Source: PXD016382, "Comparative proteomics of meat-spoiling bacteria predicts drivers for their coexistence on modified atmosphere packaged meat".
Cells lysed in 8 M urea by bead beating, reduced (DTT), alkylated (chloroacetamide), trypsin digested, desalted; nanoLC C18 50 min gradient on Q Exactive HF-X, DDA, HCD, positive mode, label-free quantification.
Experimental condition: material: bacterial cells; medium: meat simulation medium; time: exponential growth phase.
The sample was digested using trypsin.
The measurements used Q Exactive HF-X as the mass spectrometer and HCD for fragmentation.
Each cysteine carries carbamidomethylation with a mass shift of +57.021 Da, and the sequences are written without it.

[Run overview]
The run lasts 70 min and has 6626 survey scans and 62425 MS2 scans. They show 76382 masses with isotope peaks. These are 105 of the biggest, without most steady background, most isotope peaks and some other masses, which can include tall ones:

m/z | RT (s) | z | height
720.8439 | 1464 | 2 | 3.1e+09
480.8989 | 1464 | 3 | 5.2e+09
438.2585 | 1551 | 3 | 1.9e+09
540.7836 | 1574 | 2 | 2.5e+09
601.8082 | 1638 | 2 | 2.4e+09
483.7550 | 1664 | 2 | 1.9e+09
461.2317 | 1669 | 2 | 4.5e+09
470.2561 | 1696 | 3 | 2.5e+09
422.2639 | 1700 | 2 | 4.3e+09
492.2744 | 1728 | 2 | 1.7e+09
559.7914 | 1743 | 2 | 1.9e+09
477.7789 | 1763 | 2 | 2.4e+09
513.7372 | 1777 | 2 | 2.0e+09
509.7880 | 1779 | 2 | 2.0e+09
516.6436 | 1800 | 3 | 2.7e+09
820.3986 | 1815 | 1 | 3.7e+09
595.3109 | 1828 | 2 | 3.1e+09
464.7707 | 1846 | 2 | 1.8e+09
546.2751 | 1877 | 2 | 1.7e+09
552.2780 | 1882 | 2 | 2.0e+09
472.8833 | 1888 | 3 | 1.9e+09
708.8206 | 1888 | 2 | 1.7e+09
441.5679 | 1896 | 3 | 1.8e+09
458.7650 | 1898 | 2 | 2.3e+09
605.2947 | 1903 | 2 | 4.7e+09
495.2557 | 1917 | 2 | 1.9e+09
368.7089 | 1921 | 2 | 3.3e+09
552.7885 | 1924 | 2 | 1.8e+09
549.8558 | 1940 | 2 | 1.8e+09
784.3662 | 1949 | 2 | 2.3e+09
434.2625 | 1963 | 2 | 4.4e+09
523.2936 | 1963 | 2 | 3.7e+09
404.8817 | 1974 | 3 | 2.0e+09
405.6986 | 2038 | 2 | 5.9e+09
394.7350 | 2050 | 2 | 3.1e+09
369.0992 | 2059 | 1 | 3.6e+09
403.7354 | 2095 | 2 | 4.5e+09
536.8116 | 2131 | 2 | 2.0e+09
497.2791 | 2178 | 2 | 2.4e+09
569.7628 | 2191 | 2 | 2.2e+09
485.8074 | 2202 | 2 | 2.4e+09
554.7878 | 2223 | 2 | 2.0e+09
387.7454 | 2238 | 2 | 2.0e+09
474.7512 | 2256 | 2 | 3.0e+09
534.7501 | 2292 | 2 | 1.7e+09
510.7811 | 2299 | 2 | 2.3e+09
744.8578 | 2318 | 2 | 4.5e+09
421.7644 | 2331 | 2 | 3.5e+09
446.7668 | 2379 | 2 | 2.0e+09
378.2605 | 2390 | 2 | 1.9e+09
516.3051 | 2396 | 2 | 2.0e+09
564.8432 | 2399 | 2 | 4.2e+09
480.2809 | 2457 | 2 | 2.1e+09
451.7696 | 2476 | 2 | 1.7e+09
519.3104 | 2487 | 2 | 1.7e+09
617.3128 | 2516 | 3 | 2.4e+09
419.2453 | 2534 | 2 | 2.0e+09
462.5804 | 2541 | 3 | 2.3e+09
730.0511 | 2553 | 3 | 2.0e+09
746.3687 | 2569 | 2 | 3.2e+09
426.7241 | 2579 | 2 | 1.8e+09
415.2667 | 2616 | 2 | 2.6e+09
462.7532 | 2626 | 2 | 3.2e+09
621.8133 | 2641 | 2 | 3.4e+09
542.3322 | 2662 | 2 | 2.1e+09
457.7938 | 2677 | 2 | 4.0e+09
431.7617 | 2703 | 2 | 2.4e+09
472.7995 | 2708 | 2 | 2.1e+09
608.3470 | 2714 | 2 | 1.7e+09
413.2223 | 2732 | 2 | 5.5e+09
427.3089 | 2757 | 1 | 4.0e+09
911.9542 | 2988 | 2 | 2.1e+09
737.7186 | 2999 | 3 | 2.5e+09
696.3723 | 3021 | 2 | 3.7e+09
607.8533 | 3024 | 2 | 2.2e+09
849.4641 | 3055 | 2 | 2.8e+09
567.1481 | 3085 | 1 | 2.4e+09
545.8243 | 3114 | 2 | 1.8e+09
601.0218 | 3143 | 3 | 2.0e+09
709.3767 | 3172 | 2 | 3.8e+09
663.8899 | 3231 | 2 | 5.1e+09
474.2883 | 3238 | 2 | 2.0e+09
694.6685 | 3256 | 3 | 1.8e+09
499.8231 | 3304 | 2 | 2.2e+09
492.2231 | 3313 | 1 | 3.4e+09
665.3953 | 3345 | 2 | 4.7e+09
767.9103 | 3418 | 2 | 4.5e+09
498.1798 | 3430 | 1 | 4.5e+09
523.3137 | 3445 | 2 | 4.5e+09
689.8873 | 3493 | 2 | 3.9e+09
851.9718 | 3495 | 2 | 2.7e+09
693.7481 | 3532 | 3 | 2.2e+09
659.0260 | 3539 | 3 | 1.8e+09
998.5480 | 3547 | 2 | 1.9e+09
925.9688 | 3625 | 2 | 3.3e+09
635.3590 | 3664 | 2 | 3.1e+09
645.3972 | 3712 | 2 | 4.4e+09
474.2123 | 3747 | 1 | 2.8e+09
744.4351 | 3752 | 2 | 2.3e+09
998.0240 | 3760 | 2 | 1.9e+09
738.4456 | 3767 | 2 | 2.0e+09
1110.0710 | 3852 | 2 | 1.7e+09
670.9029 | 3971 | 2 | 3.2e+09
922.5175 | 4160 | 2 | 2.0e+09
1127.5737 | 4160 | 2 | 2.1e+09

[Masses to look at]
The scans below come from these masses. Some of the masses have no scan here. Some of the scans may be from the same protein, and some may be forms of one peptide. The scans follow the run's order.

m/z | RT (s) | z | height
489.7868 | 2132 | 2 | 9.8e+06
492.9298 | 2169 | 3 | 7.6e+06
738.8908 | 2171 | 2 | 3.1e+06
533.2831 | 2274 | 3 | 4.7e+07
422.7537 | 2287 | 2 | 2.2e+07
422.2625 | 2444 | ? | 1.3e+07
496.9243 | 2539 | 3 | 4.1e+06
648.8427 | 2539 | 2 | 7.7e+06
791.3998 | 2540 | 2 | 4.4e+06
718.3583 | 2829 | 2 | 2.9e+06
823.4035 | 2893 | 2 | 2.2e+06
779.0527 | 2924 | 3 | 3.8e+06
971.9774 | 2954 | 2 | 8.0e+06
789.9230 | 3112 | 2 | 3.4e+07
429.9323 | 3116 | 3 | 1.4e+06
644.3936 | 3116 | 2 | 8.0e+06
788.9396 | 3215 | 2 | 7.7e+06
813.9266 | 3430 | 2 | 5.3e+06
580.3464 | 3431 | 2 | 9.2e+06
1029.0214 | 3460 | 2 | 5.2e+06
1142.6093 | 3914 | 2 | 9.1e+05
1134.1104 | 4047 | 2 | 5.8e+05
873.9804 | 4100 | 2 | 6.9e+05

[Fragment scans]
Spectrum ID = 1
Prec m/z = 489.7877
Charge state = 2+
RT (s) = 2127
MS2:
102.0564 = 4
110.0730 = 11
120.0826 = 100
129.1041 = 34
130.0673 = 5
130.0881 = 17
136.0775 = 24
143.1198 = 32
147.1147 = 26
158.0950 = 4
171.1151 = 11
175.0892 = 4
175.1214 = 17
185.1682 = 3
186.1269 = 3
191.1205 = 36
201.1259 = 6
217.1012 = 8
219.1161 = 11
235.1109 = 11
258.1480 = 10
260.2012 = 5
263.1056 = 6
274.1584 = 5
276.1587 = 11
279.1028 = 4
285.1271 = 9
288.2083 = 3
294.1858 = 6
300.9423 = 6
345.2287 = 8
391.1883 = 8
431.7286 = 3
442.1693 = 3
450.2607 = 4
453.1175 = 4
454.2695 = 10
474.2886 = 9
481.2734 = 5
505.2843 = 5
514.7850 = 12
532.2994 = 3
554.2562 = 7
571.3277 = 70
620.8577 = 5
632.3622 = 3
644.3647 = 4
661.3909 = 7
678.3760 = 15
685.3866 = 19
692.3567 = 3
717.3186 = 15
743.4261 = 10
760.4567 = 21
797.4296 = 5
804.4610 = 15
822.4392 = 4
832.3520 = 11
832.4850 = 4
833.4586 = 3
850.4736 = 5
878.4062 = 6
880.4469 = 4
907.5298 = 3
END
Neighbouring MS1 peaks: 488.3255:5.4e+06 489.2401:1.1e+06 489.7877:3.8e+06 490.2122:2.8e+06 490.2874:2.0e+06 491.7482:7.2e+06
Explained peaks: 120.0826 -> immonium F, 129.1041 -> y1-H2O, 130.0881 -> y1-NH3, 147.1147 -> y1, 191.1205 -> a2, 219.1161 -> b2, 294.1858 -> y2, 454.2695 -> y7 2+, 474.2886 -> b4, 481.2734 -> p-NH3 2+, 505.2843 -> y4, 644.3647 -> y5-NH3, 661.3909 -> y5, 685.3866 -> b6, 743.4261 -> y6-NH3, 760.4567 -> y6, 907.5298 -> y7
Suggested sequence: AFVRPNFK [secure, 99%]
Source protein: YceG family protein (RAK27_13150, A0AAW9JY96)
Probably mixed in: FDYYDEK, charge 2, m/z 490.21; its peaks: 263.1056 -> b2, 276.1587 -> y2, 391.1883 -> y3, 554.2562 -> y4, 717.3186 -> y5, 832.3520 -> y6

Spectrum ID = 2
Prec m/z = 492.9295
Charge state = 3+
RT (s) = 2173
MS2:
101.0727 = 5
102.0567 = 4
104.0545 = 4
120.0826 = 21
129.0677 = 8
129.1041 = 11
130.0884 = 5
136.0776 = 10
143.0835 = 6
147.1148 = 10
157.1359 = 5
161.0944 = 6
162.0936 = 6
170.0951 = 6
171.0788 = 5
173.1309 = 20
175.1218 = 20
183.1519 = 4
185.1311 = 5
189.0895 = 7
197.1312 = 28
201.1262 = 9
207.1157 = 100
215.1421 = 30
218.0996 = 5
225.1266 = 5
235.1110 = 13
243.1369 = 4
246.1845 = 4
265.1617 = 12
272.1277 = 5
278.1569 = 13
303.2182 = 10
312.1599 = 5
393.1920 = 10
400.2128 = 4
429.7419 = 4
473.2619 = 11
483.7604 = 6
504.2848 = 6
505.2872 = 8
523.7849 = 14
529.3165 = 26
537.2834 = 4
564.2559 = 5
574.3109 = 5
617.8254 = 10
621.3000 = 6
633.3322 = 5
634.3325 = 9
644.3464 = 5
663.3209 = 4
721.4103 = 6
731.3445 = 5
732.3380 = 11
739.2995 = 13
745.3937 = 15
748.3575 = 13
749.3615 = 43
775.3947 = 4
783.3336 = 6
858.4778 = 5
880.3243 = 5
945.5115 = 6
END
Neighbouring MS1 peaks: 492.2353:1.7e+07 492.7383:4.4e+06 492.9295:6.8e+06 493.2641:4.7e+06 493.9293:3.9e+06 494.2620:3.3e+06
Explained peaks: 102.0567 -> a1, 175.1218 -> y1, 215.1421 -> a2, 225.1266 -> b2-H2O, 243.1369 -> b2, 265.1617 -> y4 2+, 303.2182 -> y2, 312.1599 -> b3-H2O, 429.7419 -> y7 2+, 473.2619 -> y8 2+, 523.7849 -> y9 2+, 529.3165 -> y4, 574.3109 -> y10 2+, 617.8254 -> y11 2+, 644.3464 -> y5, 745.3937 -> y6, 858.4778 -> y7, 945.5115 -> y8
Suggested sequence: EISTTSLTDPEKR [secure, 99%]
Source protein: Peptide ABC transporter substrate-binding protein (RAK27_15785, A0AAW9K989)

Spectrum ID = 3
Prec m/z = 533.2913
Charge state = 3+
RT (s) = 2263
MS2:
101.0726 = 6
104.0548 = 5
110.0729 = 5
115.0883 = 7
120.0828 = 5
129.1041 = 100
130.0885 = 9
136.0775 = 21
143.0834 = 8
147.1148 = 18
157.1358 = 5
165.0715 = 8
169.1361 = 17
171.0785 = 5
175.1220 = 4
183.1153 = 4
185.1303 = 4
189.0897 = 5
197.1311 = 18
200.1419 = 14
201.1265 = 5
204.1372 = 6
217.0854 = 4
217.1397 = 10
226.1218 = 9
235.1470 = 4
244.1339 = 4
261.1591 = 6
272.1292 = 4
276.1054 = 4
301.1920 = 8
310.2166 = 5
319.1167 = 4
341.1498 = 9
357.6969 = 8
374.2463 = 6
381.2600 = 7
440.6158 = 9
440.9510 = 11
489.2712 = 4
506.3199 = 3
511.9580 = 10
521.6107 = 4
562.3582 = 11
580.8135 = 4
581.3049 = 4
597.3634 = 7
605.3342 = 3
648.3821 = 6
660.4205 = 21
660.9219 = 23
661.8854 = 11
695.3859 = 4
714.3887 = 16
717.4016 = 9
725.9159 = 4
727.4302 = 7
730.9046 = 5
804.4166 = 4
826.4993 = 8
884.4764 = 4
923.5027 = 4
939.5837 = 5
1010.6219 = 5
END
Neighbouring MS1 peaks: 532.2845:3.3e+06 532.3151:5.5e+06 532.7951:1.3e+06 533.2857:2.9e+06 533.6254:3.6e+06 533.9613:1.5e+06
Explained peaks: 101.0726 -> immonium Q, 104.0548 -> immonium M, 129.1041 -> y1-H2O, 130.0885 -> y1-NH3, 147.1148 -> y1, 244.1339 -> y2-NH3, 261.1591 -> y2, 276.1054 -> b2, 341.1498 -> b3-CH4SO, 357.6969 -> y6 2+, 374.2463 -> y3, 489.2712 -> y4, 511.9580 -> p-CH4SO 3+, 597.3634 -> y10 2+, 661.8854 -> y11 2+, 714.3887 -> y6, 717.4016 -> y12-NH3 2+, 725.9159 -> y12 2+, 884.4764 -> b7
Suggested sequence: M(+15.99)QELRPIPQDLNK [secure, 99%]
Source protein: YceG family protein (RAK27_13150, A0AAW9JY96)

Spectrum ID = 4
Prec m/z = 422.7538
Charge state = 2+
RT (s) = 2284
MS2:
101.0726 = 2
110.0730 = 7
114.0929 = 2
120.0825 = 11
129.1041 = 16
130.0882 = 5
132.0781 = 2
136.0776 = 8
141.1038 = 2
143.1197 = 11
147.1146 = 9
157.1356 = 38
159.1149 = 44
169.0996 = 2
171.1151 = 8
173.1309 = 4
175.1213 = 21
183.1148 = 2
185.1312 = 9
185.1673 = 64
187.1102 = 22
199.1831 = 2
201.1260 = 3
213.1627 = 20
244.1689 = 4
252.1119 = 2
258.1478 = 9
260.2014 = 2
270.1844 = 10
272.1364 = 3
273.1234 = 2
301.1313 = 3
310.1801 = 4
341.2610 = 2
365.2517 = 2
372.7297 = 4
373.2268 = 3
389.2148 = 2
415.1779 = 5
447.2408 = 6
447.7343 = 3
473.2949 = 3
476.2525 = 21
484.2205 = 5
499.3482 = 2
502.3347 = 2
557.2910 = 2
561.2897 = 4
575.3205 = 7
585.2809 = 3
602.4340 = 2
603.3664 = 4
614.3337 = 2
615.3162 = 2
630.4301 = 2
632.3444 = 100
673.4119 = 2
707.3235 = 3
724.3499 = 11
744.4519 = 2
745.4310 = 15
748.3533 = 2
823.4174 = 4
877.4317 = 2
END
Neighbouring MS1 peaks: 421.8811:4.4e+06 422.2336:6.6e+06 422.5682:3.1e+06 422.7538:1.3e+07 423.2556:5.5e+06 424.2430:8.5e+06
Explained peaks: 143.1197 -> int LG-CO, 159.1149 -> int VS-CO, 169.0996 -> int VS-H2O, 171.1151 -> int LG, 175.1213 -> y1, 185.1673 -> a2, 187.1102 -> int VS, 213.1627 -> b2, 270.1844 -> b3, 272.1364 -> y2-H2O, 273.1234 -> y2-NH3, 389.2148 -> y3, 476.2525 -> y4, 575.3205 -> y5, 614.3337 -> y6-H2O, 615.3162 -> y6-NH3, 632.3444 -> y6, 745.4310 -> y7
Suggested sequence: VLGVSVDR [secure, 99%]
Source protein: YceG family protein (RAK27_13150, A0AAW9JY96)

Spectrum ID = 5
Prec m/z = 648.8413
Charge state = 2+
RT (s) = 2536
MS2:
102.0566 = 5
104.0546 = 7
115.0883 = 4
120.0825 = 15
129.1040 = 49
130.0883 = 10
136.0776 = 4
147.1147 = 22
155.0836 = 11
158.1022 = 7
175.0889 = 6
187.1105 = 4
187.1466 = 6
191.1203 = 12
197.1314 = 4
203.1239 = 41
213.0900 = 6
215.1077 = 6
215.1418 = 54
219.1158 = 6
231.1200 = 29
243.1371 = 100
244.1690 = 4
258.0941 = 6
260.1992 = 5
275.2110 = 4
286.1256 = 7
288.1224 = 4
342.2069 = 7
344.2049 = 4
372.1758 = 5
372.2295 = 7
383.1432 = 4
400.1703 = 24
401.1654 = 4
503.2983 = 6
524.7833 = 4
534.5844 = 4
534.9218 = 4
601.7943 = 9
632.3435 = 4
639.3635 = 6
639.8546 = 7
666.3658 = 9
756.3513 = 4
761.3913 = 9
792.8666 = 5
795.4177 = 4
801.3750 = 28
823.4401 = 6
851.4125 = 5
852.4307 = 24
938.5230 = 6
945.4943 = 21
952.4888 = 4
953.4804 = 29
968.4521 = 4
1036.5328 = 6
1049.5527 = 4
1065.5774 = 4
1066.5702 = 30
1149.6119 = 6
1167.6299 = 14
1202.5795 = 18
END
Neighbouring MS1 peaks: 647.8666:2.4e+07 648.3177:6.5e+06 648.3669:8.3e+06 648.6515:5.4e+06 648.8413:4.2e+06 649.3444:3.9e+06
Explained peaks: 102.0566 -> immonium E, 104.0546 -> immonium M, 136.0776 -> immonium Y, 203.1239 -> a2, 231.1200 -> b2, 288.1224 -> int TGE, 344.2049 -> b3, 503.2983 -> y4, 524.7833 -> y9-H2O 2+, 666.3658 -> y5, 795.4177 -> y6, 852.4307 -> y7, 953.4804 -> y8, 1049.5527 -> y9-NH3, 1066.5702 -> y9
Suggested sequence: MVLTGEYVQTR [secure, 99%]
Source protein: Peptide ABC transporter substrate-binding protein (RAK27_15785, A0AAW9K989)

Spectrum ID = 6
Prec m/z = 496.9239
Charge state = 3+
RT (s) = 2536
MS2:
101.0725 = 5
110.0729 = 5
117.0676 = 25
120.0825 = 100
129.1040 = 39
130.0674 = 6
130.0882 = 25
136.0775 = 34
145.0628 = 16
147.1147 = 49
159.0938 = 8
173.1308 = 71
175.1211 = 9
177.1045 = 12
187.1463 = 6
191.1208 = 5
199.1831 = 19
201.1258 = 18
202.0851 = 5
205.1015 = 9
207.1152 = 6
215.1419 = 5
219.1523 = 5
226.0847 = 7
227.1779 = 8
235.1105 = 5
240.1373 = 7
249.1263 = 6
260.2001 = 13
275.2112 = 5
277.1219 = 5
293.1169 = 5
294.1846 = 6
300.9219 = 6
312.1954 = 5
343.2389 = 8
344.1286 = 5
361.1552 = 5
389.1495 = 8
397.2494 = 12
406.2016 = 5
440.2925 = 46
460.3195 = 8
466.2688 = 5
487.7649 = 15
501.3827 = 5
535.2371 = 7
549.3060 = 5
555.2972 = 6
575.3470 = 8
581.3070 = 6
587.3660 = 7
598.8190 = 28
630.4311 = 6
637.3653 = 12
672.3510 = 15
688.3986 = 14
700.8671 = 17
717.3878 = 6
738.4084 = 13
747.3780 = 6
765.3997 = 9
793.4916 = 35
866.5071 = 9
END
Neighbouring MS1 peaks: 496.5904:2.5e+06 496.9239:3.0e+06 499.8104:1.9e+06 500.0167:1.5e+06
Explained peaks: 117.0676 -> a2, 120.0825 -> immonium F, 129.1040 -> y1-H2O, 130.0882 -> y1-NH3, 136.0775 -> immonium Y, 145.0628 -> b2, 147.1147 -> y1, 173.1308 -> int SL-CO, 177.1045 -> int GF-CO, 187.1463 -> y3 2+, 199.1831 -> int LL-CO, 201.1258 -> int SL, 202.0851 -> int SN, 205.1015 -> int GF, 207.1152 -> int FS-CO, 227.1779 -> int LL, 235.1105 -> int FS, 260.2001 -> y2, 361.1552 -> b4-H2O, 460.3195 -> y4, 555.2972 -> y9 2+, 575.3470 -> y5, 598.8190 -> y10 2+, 672.3510 -> y11 2+, 700.8671 -> y12 2+, 738.4084 -> y6, 866.5071 -> y7
Suggested sequence: SGFSNEKYDSLLK at M+1 [secure, 99%]
Source protein: Peptide ABC transporter substrate-binding protein (RAK27_15785, A0AAW9K989)

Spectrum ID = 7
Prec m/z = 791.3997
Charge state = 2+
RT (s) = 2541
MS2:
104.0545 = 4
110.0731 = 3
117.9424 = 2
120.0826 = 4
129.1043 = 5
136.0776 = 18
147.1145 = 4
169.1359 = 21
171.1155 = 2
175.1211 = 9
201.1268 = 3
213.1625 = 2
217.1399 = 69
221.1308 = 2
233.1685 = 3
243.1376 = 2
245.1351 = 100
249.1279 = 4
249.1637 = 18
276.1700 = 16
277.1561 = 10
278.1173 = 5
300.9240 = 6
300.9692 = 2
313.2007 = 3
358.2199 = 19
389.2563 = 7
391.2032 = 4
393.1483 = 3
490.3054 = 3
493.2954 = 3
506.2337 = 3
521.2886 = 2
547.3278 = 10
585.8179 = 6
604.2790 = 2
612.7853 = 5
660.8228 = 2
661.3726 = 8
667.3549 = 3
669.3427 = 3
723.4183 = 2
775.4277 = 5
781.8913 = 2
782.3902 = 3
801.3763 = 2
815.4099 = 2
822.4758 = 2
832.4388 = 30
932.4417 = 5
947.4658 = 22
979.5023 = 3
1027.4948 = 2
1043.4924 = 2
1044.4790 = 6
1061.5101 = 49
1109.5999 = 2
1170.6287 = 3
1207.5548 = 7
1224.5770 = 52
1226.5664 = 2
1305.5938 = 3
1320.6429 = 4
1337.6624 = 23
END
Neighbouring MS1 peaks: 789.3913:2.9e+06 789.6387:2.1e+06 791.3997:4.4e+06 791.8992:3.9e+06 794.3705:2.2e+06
Explained peaks: 104.0545 -> immonium M, 136.0776 -> immonium Y, 175.1211 -> y1, 217.1399 -> a2, 245.1351 -> b2, 249.1637 -> int IY-CO, 276.1700 -> y2, 277.1561 -> int IY, 278.1173 -> int YN, 358.2199 -> b3, 389.2563 -> y3, 391.2032 -> int IYN, 393.1483 -> int YND, 490.3054 -> y4, 506.2337 -> int IYND, 521.2886 -> b4, 547.3278 -> y5, 604.2790 -> y11-NH3 2+, 660.8228 -> y12-NH3 2+, 661.3726 -> y6, 782.3902 -> p-H2O 2+, 815.4099 -> y8-NH3, 832.4388 -> y8, 947.4658 -> y9, 1043.4924 -> y10-H2O, 1044.4790 -> y10-NH3, 1061.5101 -> y10, 1207.5548 -> y11-NH3, 1224.5770 -> y11, 1320.6429 -> y12-NH3, 1337.6624 -> y12
Suggested sequence: IMIYNDGNNGTLTR [secure, 99%]
Source protein: YceG family protein (RAK27_13150, A0AAW9JY96)

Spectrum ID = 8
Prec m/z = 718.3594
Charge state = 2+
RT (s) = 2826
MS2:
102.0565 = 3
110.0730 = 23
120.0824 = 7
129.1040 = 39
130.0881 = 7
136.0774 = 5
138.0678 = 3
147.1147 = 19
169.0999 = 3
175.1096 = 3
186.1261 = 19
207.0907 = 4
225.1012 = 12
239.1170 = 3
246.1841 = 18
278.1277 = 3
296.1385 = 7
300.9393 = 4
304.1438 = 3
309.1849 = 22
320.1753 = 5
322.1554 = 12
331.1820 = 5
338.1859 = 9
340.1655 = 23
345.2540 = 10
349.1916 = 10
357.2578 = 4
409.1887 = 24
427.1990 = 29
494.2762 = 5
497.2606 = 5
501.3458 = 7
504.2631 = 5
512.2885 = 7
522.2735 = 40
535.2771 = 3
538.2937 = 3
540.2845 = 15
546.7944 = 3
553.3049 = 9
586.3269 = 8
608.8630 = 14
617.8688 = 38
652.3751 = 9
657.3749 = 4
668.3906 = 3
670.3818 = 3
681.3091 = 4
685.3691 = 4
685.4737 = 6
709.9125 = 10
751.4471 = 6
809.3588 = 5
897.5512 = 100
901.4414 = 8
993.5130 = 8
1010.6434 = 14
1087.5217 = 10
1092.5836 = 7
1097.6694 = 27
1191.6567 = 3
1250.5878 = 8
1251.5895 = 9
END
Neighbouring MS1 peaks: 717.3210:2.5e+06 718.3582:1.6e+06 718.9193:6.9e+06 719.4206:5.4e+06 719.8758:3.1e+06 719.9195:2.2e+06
Explained peaks: 102.0565 -> immonium E, 120.0824 -> immonium F, 129.1040 -> y1-H2O, 130.0881 -> y1-NH3, 136.0774 -> immonium Y, 147.1147 -> y1, 169.0999 -> b2-NH3, 186.1261 -> b2, 246.1841 -> y2, 331.1820 -> b3-H2O, 349.1916 -> b3, 535.2771 -> b4, 538.2937 -> y4, 685.3691 -> y5, 901.4414 -> y7, 1087.5217 -> y8, 1250.5878 -> y9, 1251.5895 -> y9 13C
Suggested sequence: GKYWTDFYEVK [secure, 99%]
Source protein: YceG family protein (RAK27_13150, A0AAW9JY96)
Probably mixed in: TTHSIPDALGVVVK, charge 2, m/z 718.92; its peaks: 340.1655 -> b3, 345.2540 -> y3, 427.1990 -> b4, 501.3458 -> y5, 540.2845 -> b5, 685.4737 -> y7, 897.5512 -> y9, 993.5130 -> b10, 1010.6434 -> y10, 1092.5836 -> b11, 1097.6694 -> y11, 1191.6567 -> b12

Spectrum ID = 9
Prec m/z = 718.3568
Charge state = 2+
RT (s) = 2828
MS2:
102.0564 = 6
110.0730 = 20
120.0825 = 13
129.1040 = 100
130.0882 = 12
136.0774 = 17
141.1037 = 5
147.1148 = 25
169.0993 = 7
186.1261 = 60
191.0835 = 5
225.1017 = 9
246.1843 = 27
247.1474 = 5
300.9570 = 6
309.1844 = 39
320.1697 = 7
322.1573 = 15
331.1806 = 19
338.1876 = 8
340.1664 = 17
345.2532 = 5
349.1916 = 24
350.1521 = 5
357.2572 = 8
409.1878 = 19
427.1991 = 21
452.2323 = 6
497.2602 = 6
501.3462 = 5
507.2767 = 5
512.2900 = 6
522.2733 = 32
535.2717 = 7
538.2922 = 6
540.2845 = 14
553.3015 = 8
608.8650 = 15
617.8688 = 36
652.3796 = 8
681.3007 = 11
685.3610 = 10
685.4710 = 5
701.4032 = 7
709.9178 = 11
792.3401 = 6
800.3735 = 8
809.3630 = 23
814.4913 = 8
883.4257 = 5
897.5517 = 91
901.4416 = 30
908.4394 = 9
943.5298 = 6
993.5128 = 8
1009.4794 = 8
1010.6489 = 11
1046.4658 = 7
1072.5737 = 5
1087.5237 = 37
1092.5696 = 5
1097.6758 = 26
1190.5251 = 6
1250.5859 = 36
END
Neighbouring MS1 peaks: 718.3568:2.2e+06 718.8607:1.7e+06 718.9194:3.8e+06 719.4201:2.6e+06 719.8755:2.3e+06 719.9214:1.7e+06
Same precursor as scan 8 and at about the same time. Shared peaks include that scan's b4, y1, y2, y4, y5, y7, y8 and y9.
Explained peaks: 102.0564 -> immonium E, 120.0825 -> immonium F, 129.1040 -> y1-H2O, 130.0882 -> y1-NH3, 136.0774 -> immonium Y, 147.1148 -> y1, 169.0993 -> b2-NH3, 186.1261 -> b2, 246.1843 -> y2, 331.1806 -> b3-H2O, 349.1916 -> b3, 507.2767 -> a4, 535.2717 -> b4, 538.2922 -> y4, 685.3610 -> y5, 883.4257 -> y7-H2O, 901.4416 -> y7, 1087.5237 -> y8, 1190.5251 -> b9, 1250.5859 -> y9
Suggested sequence: GKYWTDFYEVK [secure, 99%]
Source protein: YceG family protein (RAK27_13150, A0AAW9JY96)
Probably mixed in: KPYVVNIEEATVQNDNYR, charge 3, m/z 718.04; its peaks: 338.1876 -> y2, 452.2323 -> y3, 681.3007 -> y5, 701.4032 -> b6, 809.3630 -> y6, 814.4913 -> b7, 943.5298 -> b8, 1009.4794 -> y8, 1072.5737 -> b9

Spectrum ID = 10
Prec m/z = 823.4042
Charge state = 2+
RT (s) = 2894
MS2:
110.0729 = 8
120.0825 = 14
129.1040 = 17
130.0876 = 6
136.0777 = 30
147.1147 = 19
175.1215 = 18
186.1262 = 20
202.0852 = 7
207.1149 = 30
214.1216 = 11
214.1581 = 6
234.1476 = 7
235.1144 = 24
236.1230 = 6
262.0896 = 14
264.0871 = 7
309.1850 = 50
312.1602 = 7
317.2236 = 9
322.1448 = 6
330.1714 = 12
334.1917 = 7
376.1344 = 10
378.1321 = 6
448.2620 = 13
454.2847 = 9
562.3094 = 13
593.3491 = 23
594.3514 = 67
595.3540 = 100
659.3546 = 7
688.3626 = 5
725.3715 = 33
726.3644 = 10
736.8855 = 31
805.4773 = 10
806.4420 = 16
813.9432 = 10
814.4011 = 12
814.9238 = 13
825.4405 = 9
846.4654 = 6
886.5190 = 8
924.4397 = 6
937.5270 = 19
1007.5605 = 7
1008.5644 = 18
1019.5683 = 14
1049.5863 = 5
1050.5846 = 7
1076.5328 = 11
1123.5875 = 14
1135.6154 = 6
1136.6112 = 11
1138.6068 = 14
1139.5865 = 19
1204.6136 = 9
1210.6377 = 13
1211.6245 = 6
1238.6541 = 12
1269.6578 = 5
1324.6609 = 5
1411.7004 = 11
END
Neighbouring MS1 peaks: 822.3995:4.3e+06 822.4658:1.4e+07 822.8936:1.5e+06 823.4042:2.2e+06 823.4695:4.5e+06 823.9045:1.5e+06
Explained peaks: 120.0825 -> immonium F, 129.1040 -> y1-H2O, 130.0876 -> y1-NH3, 136.0777 -> immonium Y, 147.1147 -> y1, 207.1149 -> a2, 235.1144 -> b2, 322.1448 -> b3, 448.2620 -> y4, 562.3094 -> y5, 725.3715 -> y6, 814.4011 -> p-H2O 2+, 937.5270 -> y8, 1008.5644 -> y9, 1123.5875 -> y10, 1210.6377 -> y11, 1324.6609 -> y12, 1411.7004 -> y13
Suggested sequence: YASNSDALVYNGPFK [secure, 99%]
Source protein: Peptide ABC transporter substrate-binding protein (RAK27_15785, A0AAW9K989)

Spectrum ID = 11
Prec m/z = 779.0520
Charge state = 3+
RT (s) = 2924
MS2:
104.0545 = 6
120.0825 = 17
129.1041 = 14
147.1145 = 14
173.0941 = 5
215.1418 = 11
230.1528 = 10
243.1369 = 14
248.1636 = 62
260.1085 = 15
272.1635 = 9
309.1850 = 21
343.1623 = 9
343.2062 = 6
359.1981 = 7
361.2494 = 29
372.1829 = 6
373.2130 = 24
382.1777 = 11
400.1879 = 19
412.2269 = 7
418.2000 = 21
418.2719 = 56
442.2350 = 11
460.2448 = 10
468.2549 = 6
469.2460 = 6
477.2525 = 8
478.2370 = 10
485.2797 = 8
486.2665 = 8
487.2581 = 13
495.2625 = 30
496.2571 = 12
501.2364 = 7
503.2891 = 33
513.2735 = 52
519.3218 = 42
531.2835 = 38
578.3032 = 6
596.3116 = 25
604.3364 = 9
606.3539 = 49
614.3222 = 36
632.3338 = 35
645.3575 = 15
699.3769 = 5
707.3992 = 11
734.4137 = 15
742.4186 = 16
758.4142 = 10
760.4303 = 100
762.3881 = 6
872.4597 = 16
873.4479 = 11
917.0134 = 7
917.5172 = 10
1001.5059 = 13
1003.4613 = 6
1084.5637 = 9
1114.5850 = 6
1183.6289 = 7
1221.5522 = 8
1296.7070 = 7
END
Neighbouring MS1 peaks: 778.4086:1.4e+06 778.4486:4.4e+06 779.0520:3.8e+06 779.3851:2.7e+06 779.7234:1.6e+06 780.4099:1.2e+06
Explained peaks: 120.0825 -> immonium F, 129.1041 -> y1-H2O, 147.1145 -> y1, 373.2130 -> y3, 469.2460 -> y4-H2O, 487.2581 -> y4, 758.4142 -> y7, 872.4597 -> y8, 1001.5059 -> y9, 1114.5850 -> y10, 1221.5522 -> b10
Suggested sequence: GNQQFHYQFALENGTLNPEK [probable, 90%]
Source protein: YceG family protein (RAK27_13150, A0AAW9JY96)

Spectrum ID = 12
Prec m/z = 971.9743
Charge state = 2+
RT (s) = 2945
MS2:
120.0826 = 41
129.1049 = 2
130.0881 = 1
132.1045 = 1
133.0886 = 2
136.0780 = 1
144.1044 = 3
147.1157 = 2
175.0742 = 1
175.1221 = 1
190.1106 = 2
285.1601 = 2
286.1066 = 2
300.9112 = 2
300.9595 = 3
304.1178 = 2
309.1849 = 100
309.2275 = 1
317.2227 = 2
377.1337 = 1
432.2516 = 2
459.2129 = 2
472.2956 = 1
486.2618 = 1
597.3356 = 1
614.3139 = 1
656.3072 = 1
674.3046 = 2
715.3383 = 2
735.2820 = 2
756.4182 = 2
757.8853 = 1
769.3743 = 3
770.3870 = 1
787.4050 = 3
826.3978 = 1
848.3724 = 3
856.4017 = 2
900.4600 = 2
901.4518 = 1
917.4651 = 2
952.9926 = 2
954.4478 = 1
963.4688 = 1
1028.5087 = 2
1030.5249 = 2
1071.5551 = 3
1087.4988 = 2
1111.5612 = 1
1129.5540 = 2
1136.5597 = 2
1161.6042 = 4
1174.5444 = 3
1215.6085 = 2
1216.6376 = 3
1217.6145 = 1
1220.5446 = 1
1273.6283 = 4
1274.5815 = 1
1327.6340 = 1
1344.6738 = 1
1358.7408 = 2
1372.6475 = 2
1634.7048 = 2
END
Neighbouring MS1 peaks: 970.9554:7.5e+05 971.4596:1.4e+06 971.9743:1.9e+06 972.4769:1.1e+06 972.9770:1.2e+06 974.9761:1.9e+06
Explained peaks: 120.0826 -> immonium F, 129.1049 -> y1-H2O, 130.0881 -> y1-NH3, 147.1157 -> y1, 175.0742 -> b2, 286.1066 -> b3-H2O, 304.1178 -> b3, 317.2227 -> y3, 432.2516 -> y4, 900.4600 -> y8-NH3, 917.4651 -> y8, 1216.6376 -> y11, 1327.6340 -> y12-NH3, 1344.6738 -> y12
Suggested sequence: SSEFM(+15.99)QGQ(+0.98)LEENLDGLK at M+1 [uncertain, 45%] / SSEFM(+15.99)QGQLEENLDGLK at M+2 [outside chance, 20%] / SSEFM(+15.99)QGQLEEN(+0.98)LDGLK at M+1 [outside chance, 10%]
A deamidated peptide is hard to tell from a heavier isotope of the unmodified one.
Source protein: Peptide ABC transporter substrate-binding protein (RAK27_15785, A0AAW9K989), if the peptide is right

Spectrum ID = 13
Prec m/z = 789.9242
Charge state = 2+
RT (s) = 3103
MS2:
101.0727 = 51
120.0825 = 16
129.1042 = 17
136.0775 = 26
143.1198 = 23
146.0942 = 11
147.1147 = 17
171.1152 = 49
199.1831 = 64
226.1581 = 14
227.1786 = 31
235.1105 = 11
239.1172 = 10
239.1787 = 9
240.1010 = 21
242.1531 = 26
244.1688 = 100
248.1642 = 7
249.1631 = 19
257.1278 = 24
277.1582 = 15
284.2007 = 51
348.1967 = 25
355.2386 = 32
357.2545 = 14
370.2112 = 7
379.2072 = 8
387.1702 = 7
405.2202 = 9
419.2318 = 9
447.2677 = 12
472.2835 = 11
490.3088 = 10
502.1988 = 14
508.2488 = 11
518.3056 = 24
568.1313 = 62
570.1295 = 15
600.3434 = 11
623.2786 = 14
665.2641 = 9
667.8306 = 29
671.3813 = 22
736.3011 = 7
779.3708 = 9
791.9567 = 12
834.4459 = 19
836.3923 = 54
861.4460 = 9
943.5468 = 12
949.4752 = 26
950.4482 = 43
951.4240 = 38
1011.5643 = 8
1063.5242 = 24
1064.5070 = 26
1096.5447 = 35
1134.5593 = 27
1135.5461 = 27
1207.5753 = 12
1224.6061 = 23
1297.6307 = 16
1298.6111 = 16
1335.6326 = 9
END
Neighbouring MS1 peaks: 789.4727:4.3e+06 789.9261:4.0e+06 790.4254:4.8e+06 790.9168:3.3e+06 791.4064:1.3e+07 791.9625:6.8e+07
Explained peaks: 101.0727 -> immonium Q, 120.0825 -> immonium F, 129.1042 -> y1-H2O, 136.0775 -> immonium Y, 147.1147 -> y1, 199.1831 -> a2, 226.1581 -> y2-H2O, 227.1786 -> b2, 244.1688 -> y2, 355.2386 -> b3, 357.2545 -> y3, 370.2112 -> int LQQ, 472.2835 -> y4, 600.3434 -> y5, 667.8306 -> y11-H2O 2+, 671.3813 -> y6, 834.4459 -> y7, 949.4752 -> y8, 1096.5447 -> y9, 1207.5753 -> y10-NH3, 1224.6061 -> y10, 1335.6326 -> y11-NH3
Suggested sequence: LLQQFDYAQDIPK [secure, 99%]
Source protein: YceG family protein (RAK27_13150, A0AAW9JY96)

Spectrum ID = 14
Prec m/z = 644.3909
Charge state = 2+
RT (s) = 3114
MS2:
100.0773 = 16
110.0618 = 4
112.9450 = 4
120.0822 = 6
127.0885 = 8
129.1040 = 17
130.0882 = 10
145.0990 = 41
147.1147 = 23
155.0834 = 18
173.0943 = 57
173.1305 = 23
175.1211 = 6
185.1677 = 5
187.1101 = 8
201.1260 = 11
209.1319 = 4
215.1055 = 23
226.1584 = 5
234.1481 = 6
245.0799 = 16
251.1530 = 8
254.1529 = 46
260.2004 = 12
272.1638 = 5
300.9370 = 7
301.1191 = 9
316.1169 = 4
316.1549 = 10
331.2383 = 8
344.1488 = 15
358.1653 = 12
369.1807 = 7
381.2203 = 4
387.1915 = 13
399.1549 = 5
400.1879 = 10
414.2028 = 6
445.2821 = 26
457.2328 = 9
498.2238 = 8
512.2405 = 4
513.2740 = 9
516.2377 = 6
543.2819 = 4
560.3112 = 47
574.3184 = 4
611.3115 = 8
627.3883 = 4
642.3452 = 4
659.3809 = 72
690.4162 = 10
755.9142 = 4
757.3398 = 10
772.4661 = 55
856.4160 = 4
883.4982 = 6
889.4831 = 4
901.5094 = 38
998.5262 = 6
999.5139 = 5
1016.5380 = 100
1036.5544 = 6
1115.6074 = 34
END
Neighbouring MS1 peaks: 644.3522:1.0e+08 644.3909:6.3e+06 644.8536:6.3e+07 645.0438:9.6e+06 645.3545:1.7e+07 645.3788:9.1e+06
Explained peaks: 120.0822 -> immonium F, 129.1040 -> y1-H2O, 130.0882 -> y1-NH3, 147.1147 -> y1, 234.1481 -> y2, 381.2203 -> y3, 445.2821 -> b9-H2O 2+, 690.4162 -> y6
Suggested sequence: KGAVEIPVLFSK [probable, 90%]
Source protein: YceG family protein (RAK27_13150, A0AAW9JY96)

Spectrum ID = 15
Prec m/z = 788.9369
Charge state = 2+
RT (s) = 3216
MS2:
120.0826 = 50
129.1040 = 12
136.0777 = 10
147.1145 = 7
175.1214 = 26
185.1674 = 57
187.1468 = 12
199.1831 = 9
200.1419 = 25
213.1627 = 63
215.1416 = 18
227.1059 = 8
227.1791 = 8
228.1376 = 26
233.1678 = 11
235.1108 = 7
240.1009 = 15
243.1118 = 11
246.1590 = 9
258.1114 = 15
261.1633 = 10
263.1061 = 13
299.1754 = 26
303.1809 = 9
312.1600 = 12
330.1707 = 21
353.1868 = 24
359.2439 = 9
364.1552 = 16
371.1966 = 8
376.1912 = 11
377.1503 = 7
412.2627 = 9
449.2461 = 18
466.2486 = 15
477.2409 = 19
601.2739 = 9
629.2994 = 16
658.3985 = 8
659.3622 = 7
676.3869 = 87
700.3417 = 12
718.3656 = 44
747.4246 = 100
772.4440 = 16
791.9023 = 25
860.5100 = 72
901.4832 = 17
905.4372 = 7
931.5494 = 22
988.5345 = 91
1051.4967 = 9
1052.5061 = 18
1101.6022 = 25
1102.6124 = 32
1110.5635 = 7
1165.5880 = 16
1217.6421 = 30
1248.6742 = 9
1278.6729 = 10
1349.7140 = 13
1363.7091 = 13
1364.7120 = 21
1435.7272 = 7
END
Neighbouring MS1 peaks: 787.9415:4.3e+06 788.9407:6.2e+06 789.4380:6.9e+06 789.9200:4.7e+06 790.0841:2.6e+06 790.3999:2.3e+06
Explained peaks: 120.0826 -> immonium F, 136.0777 -> immonium Y, 175.1214 -> y1, 185.1674 -> a2, 213.1627 -> b2, 233.1678 -> int LF-CO, 235.1108 -> int FD-CO, 243.1118 -> int NGA, 261.1633 -> int LF, 263.1061 -> int FD, 303.1809 -> y2, 376.1912 -> int LFD, 377.1503 -> int FDN, 466.2486 -> y3, 629.2994 -> b6-NH3, 659.3622 -> y5-NH3, 676.3869 -> y5, 700.3417 -> b7-NH3, 747.4246 -> y6, 860.5100 -> y7, 901.4832 -> b9, 931.5494 -> y8, 1102.6124 -> y10, 1217.6421 -> y11, 1364.7120 -> y12
Suggested sequence: VLFDNGAIAPIYQR [secure, 99%]
Source protein: Peptide ABC transporter substrate-binding protein (RAK27_15785, A0AAW9K989)
Probably mixed in: ITDFLSENAEVIAR, charge 2, m/z 789.42; its peaks: 215.1416 -> b2, 246.1590 -> y2, 330.1707 -> b3, 359.2439 -> y3, 477.2409 -> b4, 658.3985 -> y6, 772.4440 -> y7, 1101.6022 -> y10, 1248.6742 -> y11, 1363.7091 -> y12

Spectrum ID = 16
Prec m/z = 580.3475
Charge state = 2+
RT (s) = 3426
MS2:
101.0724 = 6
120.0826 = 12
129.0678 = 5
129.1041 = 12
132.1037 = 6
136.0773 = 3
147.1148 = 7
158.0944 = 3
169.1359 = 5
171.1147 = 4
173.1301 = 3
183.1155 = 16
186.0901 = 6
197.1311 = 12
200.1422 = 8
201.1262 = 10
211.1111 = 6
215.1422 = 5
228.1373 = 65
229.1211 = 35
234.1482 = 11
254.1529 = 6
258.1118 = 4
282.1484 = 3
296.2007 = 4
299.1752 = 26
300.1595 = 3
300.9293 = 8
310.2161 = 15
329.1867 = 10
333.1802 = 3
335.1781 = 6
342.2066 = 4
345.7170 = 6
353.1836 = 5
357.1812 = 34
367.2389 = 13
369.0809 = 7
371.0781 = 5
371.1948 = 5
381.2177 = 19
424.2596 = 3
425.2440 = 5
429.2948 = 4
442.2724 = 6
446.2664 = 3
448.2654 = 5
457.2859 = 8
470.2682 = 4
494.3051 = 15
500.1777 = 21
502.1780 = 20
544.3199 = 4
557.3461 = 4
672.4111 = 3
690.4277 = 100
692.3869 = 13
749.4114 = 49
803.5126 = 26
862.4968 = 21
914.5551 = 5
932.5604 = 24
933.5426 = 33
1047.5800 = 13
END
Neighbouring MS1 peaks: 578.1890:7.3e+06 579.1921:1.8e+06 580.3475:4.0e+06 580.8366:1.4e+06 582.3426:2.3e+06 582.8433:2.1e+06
Against scan 14, the neutral mass is about 128.09 Da lighter. Recurring here: scan 14's y1, y2, y3 and y6.
Explained peaks: 101.0724 -> a2, 120.0826 -> immonium F, 129.0678 -> b2, 129.1041 -> y1-H2O, 147.1148 -> y1, 169.1359 -> int PV-CO, 171.1147 -> int AV, 197.1311 -> int PV, 200.1422 -> a3, 201.1262 -> int VE-CO, 211.1111 -> int VE-H2O, 228.1373 -> b3, 229.1211 -> int VE, 234.1482 -> y2, 282.1484 -> int AVE-H2O, 300.1595 -> int AVE, 310.2161 -> int IPV, 329.1867 -> a4, 342.2066 -> int VEI, 345.7170 -> y6 2+, 357.1812 -> b4, 381.2177 -> y3, 442.2724 -> a5, 457.2859 -> int PVLF, 470.2682 -> b5, 494.3051 -> y4, 544.3199 -> int PVLFS, 672.4111 -> y6-H2O, 690.4277 -> y6, 803.5126 -> y7, 914.5551 -> y8-H2O, 932.5604 -> y8
Suggested sequence: GAVEIPVLFSK [secure, 99%]
Source protein: YceG family protein (RAK27_13150, A0AAW9JY96)

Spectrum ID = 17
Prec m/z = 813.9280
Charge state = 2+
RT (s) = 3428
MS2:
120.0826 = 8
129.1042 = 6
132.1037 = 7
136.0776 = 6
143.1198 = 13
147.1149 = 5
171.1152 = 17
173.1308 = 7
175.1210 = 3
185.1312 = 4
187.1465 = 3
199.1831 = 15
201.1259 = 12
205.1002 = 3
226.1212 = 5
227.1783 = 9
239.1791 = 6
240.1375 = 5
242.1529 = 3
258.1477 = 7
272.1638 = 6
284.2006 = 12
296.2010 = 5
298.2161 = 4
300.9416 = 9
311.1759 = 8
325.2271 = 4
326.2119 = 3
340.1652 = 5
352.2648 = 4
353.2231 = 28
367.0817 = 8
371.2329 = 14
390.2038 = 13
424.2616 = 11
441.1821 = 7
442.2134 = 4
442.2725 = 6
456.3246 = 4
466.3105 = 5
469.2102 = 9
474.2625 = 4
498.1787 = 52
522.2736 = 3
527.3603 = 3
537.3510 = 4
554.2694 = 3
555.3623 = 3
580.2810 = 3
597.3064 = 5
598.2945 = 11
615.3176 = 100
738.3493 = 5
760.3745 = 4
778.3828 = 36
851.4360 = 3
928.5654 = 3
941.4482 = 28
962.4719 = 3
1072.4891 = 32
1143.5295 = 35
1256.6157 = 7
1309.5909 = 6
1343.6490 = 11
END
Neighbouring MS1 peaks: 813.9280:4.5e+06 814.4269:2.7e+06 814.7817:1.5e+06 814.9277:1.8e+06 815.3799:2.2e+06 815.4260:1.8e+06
Explained peaks: 129.1042 -> y1-H2O, 136.0776 -> immonium Y, 143.1198 -> a2, 147.1149 -> y1, 171.1152 -> b2, 173.1308 -> int LS-CO, 185.1312 -> int LA, 199.1831 -> int LL-CO, 201.1259 -> int LS, 226.1212 -> int PQ, 227.1783 -> int LL, 258.1477 -> y2-H2O, 272.1638 -> int SLA, 284.2006 -> b3, 340.1652 -> int PQN, 353.2231 -> b4-H2O, 371.2329 -> b4, 390.2038 -> y3, 466.3105 -> b5-H2O, 469.2102 -> int PQNE, 527.3603 -> a6, 537.3510 -> b6-H2O, 555.3623 -> b6, 597.3064 -> y5-H2O, 598.2945 -> y5-NH3, 615.3176 -> y5, 760.3745 -> y6-H2O, 778.3828 -> y6, 941.4482 -> y7, 1072.4891 -> y8, 1143.5295 -> y9, 1256.6157 -> y10, 1343.6490 -> y11
Suggested sequence: GLLSLAMYYPQNEK [secure, 99%]
Source protein: Peptide ABC transporter substrate-binding protein (RAK27_15785, A0AAW9K989)

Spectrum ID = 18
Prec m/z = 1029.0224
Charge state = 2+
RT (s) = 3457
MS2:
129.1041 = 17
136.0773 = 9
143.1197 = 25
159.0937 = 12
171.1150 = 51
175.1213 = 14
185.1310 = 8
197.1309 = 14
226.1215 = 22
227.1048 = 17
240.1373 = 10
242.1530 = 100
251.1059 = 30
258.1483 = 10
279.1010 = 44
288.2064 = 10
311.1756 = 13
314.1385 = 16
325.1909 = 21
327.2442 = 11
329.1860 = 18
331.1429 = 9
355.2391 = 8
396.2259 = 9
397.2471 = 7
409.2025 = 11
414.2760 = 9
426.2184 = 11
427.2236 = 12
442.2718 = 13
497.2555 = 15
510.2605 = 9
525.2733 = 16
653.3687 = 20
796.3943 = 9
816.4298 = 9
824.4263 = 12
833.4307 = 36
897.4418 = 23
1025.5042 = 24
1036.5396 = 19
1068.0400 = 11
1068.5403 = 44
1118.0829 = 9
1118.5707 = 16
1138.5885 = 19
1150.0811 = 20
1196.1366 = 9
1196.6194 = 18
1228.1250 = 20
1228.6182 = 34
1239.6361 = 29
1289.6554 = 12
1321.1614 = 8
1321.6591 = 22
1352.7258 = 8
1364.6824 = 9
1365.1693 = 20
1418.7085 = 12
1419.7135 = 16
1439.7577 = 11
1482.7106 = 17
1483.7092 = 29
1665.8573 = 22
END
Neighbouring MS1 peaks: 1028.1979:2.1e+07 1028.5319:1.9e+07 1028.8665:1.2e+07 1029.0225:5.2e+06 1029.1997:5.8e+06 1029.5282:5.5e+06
Explained peaks: 136.0773 -> immonium Y, 175.1213 -> y1, 251.1059 -> a2, 279.1010 -> b2, 288.2064 -> y2, 314.1385 -> int PES, 427.2236 -> int LPES, 796.3943 -> y6, 824.4263 -> y14-H2O 2+, 833.4307 -> y14 2+, 897.4418 -> y7, 1025.5042 -> y8, 1138.5885 -> y9, 1239.6361 -> y10, 1352.7258 -> y11, 1439.7577 -> y12, 1665.8573 -> y14
Suggested sequence: DYLPESLTLQTTYDEIR [secure, 99%]
Source protein: YceG family protein (RAK27_13150, A0AAW9JY96)
Probably mixed in: GLALSWGVYPQVAEKPVSTDDM(+15.99)FNLATR, charge 3, m/z 1027.87; its peaks: 171.1150 -> b2, 242.1530 -> b3, 355.2391 -> b4, 442.2718 -> b5, 1482.7106 -> y13

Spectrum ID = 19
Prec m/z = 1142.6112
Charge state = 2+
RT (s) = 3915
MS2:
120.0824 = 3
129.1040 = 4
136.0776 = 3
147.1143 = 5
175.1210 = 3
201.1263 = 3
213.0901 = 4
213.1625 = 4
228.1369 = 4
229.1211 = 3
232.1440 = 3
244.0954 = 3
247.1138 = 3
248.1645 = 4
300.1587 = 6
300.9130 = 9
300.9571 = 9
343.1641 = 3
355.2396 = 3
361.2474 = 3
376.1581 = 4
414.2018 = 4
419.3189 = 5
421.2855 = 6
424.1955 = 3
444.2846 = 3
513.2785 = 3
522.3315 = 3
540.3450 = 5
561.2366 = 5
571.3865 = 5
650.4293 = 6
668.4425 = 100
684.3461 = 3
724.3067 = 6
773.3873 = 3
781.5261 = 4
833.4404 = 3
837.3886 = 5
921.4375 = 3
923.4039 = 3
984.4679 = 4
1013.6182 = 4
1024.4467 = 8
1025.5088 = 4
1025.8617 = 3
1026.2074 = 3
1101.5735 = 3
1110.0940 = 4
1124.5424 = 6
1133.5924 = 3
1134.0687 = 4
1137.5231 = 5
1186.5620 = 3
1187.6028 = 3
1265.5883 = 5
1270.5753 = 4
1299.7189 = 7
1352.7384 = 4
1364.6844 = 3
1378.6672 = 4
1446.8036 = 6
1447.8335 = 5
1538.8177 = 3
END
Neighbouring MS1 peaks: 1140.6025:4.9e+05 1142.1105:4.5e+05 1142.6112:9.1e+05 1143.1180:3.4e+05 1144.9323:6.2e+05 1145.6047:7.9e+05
Explained peaks: 120.0824 -> immonium F, 129.1040 -> y1-H2O, 136.0776 -> immonium Y, 147.1143 -> y1, 228.1369 -> int VQ, 248.1645 -> y2, 343.1641 -> int DVQ, 361.2474 -> y3, 414.2018 -> b4, 421.2855 -> int IPPL, 424.1955 -> int M(+15.99)YL, 522.3315 -> int PPLIT, 561.2366 -> b5, 571.3865 -> y5, 650.4293 -> y6-H2O, 668.4425 -> y6, 724.3067 -> b6, 773.3873 -> b7-CH4SO, 781.5261 -> y7, 837.3886 -> b7, 984.4679 -> b8, 1013.6182 -> y9, 1133.5924 -> p-NH3 2+, 1270.5753 -> b11, 1299.7189 -> y12, 1446.8036 -> y13
Suggested sequence: ADVQM(+15.99)YLFSQAMTIPPLITK at M+1 [secure, 99%]
Source protein: YceG family protein (RAK27_13150, A0AAW9JY96)

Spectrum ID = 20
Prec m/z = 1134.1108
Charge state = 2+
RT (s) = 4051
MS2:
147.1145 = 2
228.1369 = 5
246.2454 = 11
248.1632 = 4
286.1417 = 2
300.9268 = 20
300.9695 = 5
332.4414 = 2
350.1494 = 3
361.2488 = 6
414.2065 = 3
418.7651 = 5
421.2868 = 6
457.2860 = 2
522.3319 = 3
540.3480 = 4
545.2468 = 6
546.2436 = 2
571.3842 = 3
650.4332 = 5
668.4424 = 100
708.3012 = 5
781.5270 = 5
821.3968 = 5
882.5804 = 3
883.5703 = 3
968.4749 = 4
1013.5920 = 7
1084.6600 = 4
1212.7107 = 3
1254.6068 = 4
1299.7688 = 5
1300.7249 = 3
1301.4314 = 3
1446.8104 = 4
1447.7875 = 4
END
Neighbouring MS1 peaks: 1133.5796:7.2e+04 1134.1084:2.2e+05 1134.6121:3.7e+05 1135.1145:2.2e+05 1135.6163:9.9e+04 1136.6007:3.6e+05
Explained peaks: 147.1145 -> y1, 228.1369 -> int VQ, 248.1632 -> y2, 286.1417 -> b3, 361.2488 -> y3, 414.2065 -> b4, 421.2868 -> int IPPL, 522.3319 -> int PPLIT, 545.2468 -> b5, 571.3842 -> y5, 650.4332 -> y6-H2O, 668.4424 -> y6, 708.3012 -> b6, 781.5270 -> y7, 821.3968 -> b7, 882.5804 -> y8, 968.4749 -> b8, 1013.5920 -> y9, 1084.6600 -> y10, 1212.7107 -> y11, 1254.6068 -> b11, 1299.7688 -> y12, 1446.8104 -> y13
Suggested sequence: ADVQMYLFSQAMTIPPLITK [secure, 99%]
Source protein: YceG family protein (RAK27_13150, A0AAW9JY96)

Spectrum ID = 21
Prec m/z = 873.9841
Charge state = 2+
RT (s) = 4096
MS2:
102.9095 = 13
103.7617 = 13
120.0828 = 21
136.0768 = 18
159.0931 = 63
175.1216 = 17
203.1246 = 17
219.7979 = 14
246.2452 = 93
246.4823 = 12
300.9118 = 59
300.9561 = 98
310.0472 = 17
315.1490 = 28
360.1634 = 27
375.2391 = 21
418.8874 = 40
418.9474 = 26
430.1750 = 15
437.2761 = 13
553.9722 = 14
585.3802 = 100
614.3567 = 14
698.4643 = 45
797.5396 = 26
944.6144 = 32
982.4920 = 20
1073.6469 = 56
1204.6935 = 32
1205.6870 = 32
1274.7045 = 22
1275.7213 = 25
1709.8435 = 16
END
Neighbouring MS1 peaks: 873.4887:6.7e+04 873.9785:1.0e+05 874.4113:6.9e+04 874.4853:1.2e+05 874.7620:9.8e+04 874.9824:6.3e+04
Explained peaks: 120.0828 -> immonium F, 159.0931 -> immonium W, 175.1216 -> y1, 375.2391 -> y3, 430.1750 -> int DWQ, 585.3802 -> y5, 698.4643 -> y6, 797.5396 -> y7, 944.6144 -> y8, 1073.6469 -> y9, 1204.6935 -> y10, 1205.6870 -> y10 13C
Suggested sequence: IDWQMEFVLPISLR [probable, 90%]
Source protein: YceG family protein (RAK27_13150, A0AAW9JY96)

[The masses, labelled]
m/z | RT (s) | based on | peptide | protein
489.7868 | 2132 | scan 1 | AFVRPNFK | YceG family protein (A0AAW9JY96)
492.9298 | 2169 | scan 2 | EISTTSLTDPEKR | Peptide ABC transporter substrate-binding protein (A0AAW9K989)
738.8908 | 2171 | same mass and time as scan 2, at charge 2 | EISTTSLTDPEKR | Peptide ABC transporter substrate-binding protein (A0AAW9K989)
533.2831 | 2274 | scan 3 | M(+15.99)QELRPIPQDLNK | YceG family protein (A0AAW9JY96)
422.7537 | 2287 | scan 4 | VLGVSVDR | YceG family protein (A0AAW9JY96)
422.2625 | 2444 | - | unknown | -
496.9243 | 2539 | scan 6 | SGFSNEKYDSLLK at M+1 | Peptide ABC transporter substrate-binding protein (A0AAW9K989)
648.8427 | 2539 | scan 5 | MVLTGEYVQTR | Peptide ABC transporter substrate-binding protein (A0AAW9K989)
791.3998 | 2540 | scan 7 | IMIYNDGNNGTLTR | YceG family protein (A0AAW9JY96)
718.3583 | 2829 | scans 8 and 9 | GKYWTDFYEVK | YceG family protein (A0AAW9JY96)
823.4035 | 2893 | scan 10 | YASNSDALVYNGPFK | Peptide ABC transporter substrate-binding protein (A0AAW9K989)
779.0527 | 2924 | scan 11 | GNQQFHYQFALENGTLNPEK | YceG family protein (A0AAW9JY96)
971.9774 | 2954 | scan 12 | SSEFM(+15.99)QGQ(+0.98)LEENLDGLK at M+1 (only a guess) | Peptide ABC transporter substrate-binding protein (A0AAW9K989), if the peptide is right
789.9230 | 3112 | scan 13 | LLQQFDYAQDIPK | YceG family protein (A0AAW9JY96)
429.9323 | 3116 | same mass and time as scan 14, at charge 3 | KGAVEIPVLFSK | YceG family protein (A0AAW9JY96)
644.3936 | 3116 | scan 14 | KGAVEIPVLFSK | YceG family protein (A0AAW9JY96)
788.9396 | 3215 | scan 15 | VLFDNGAIAPIYQR | Peptide ABC transporter substrate-binding protein (A0AAW9K989)
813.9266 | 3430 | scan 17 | GLLSLAMYYPQNEK | Peptide ABC transporter substrate-binding protein (A0AAW9K989)
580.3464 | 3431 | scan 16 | GAVEIPVLFSK | YceG family protein (A0AAW9JY96)
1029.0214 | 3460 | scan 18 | DYLPESLTLQTTYDEIR | YceG family protein (A0AAW9JY96)
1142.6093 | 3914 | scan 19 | ADVQM(+15.99)YLFSQAMTIPPLITK at M+1 | YceG family protein (A0AAW9JY96)
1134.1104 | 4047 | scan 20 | ADVQMYLFSQAMTIPPLITK | YceG family protein (A0AAW9JY96)
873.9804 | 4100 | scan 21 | IDWQMEFVLPISLR | YceG family protein (A0AAW9JY96)

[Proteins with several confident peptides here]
- Scans 1, 3, 4, 7, 8, 9, 11, 13, 14, 16, 18, 19, 20 and 21: 12 peptides of YceG family protein (RAK27_13150, A0AAW9JY96). These scans cover residues 1-27, 279-295, 302-309, 312-342, 362-381 and 423-469 of its 541 residues.
- Scans 2, 5, 6, 10, 15 and 17: 6 peptides of Peptide ABC transporter substrate-binding protein (RAK27_15785, A0AAW9K989). These scans cover residues 193-206, 215-229, 282-292, 482-507 and 517-530 of its 562 residues. Scan 12 may belong here too.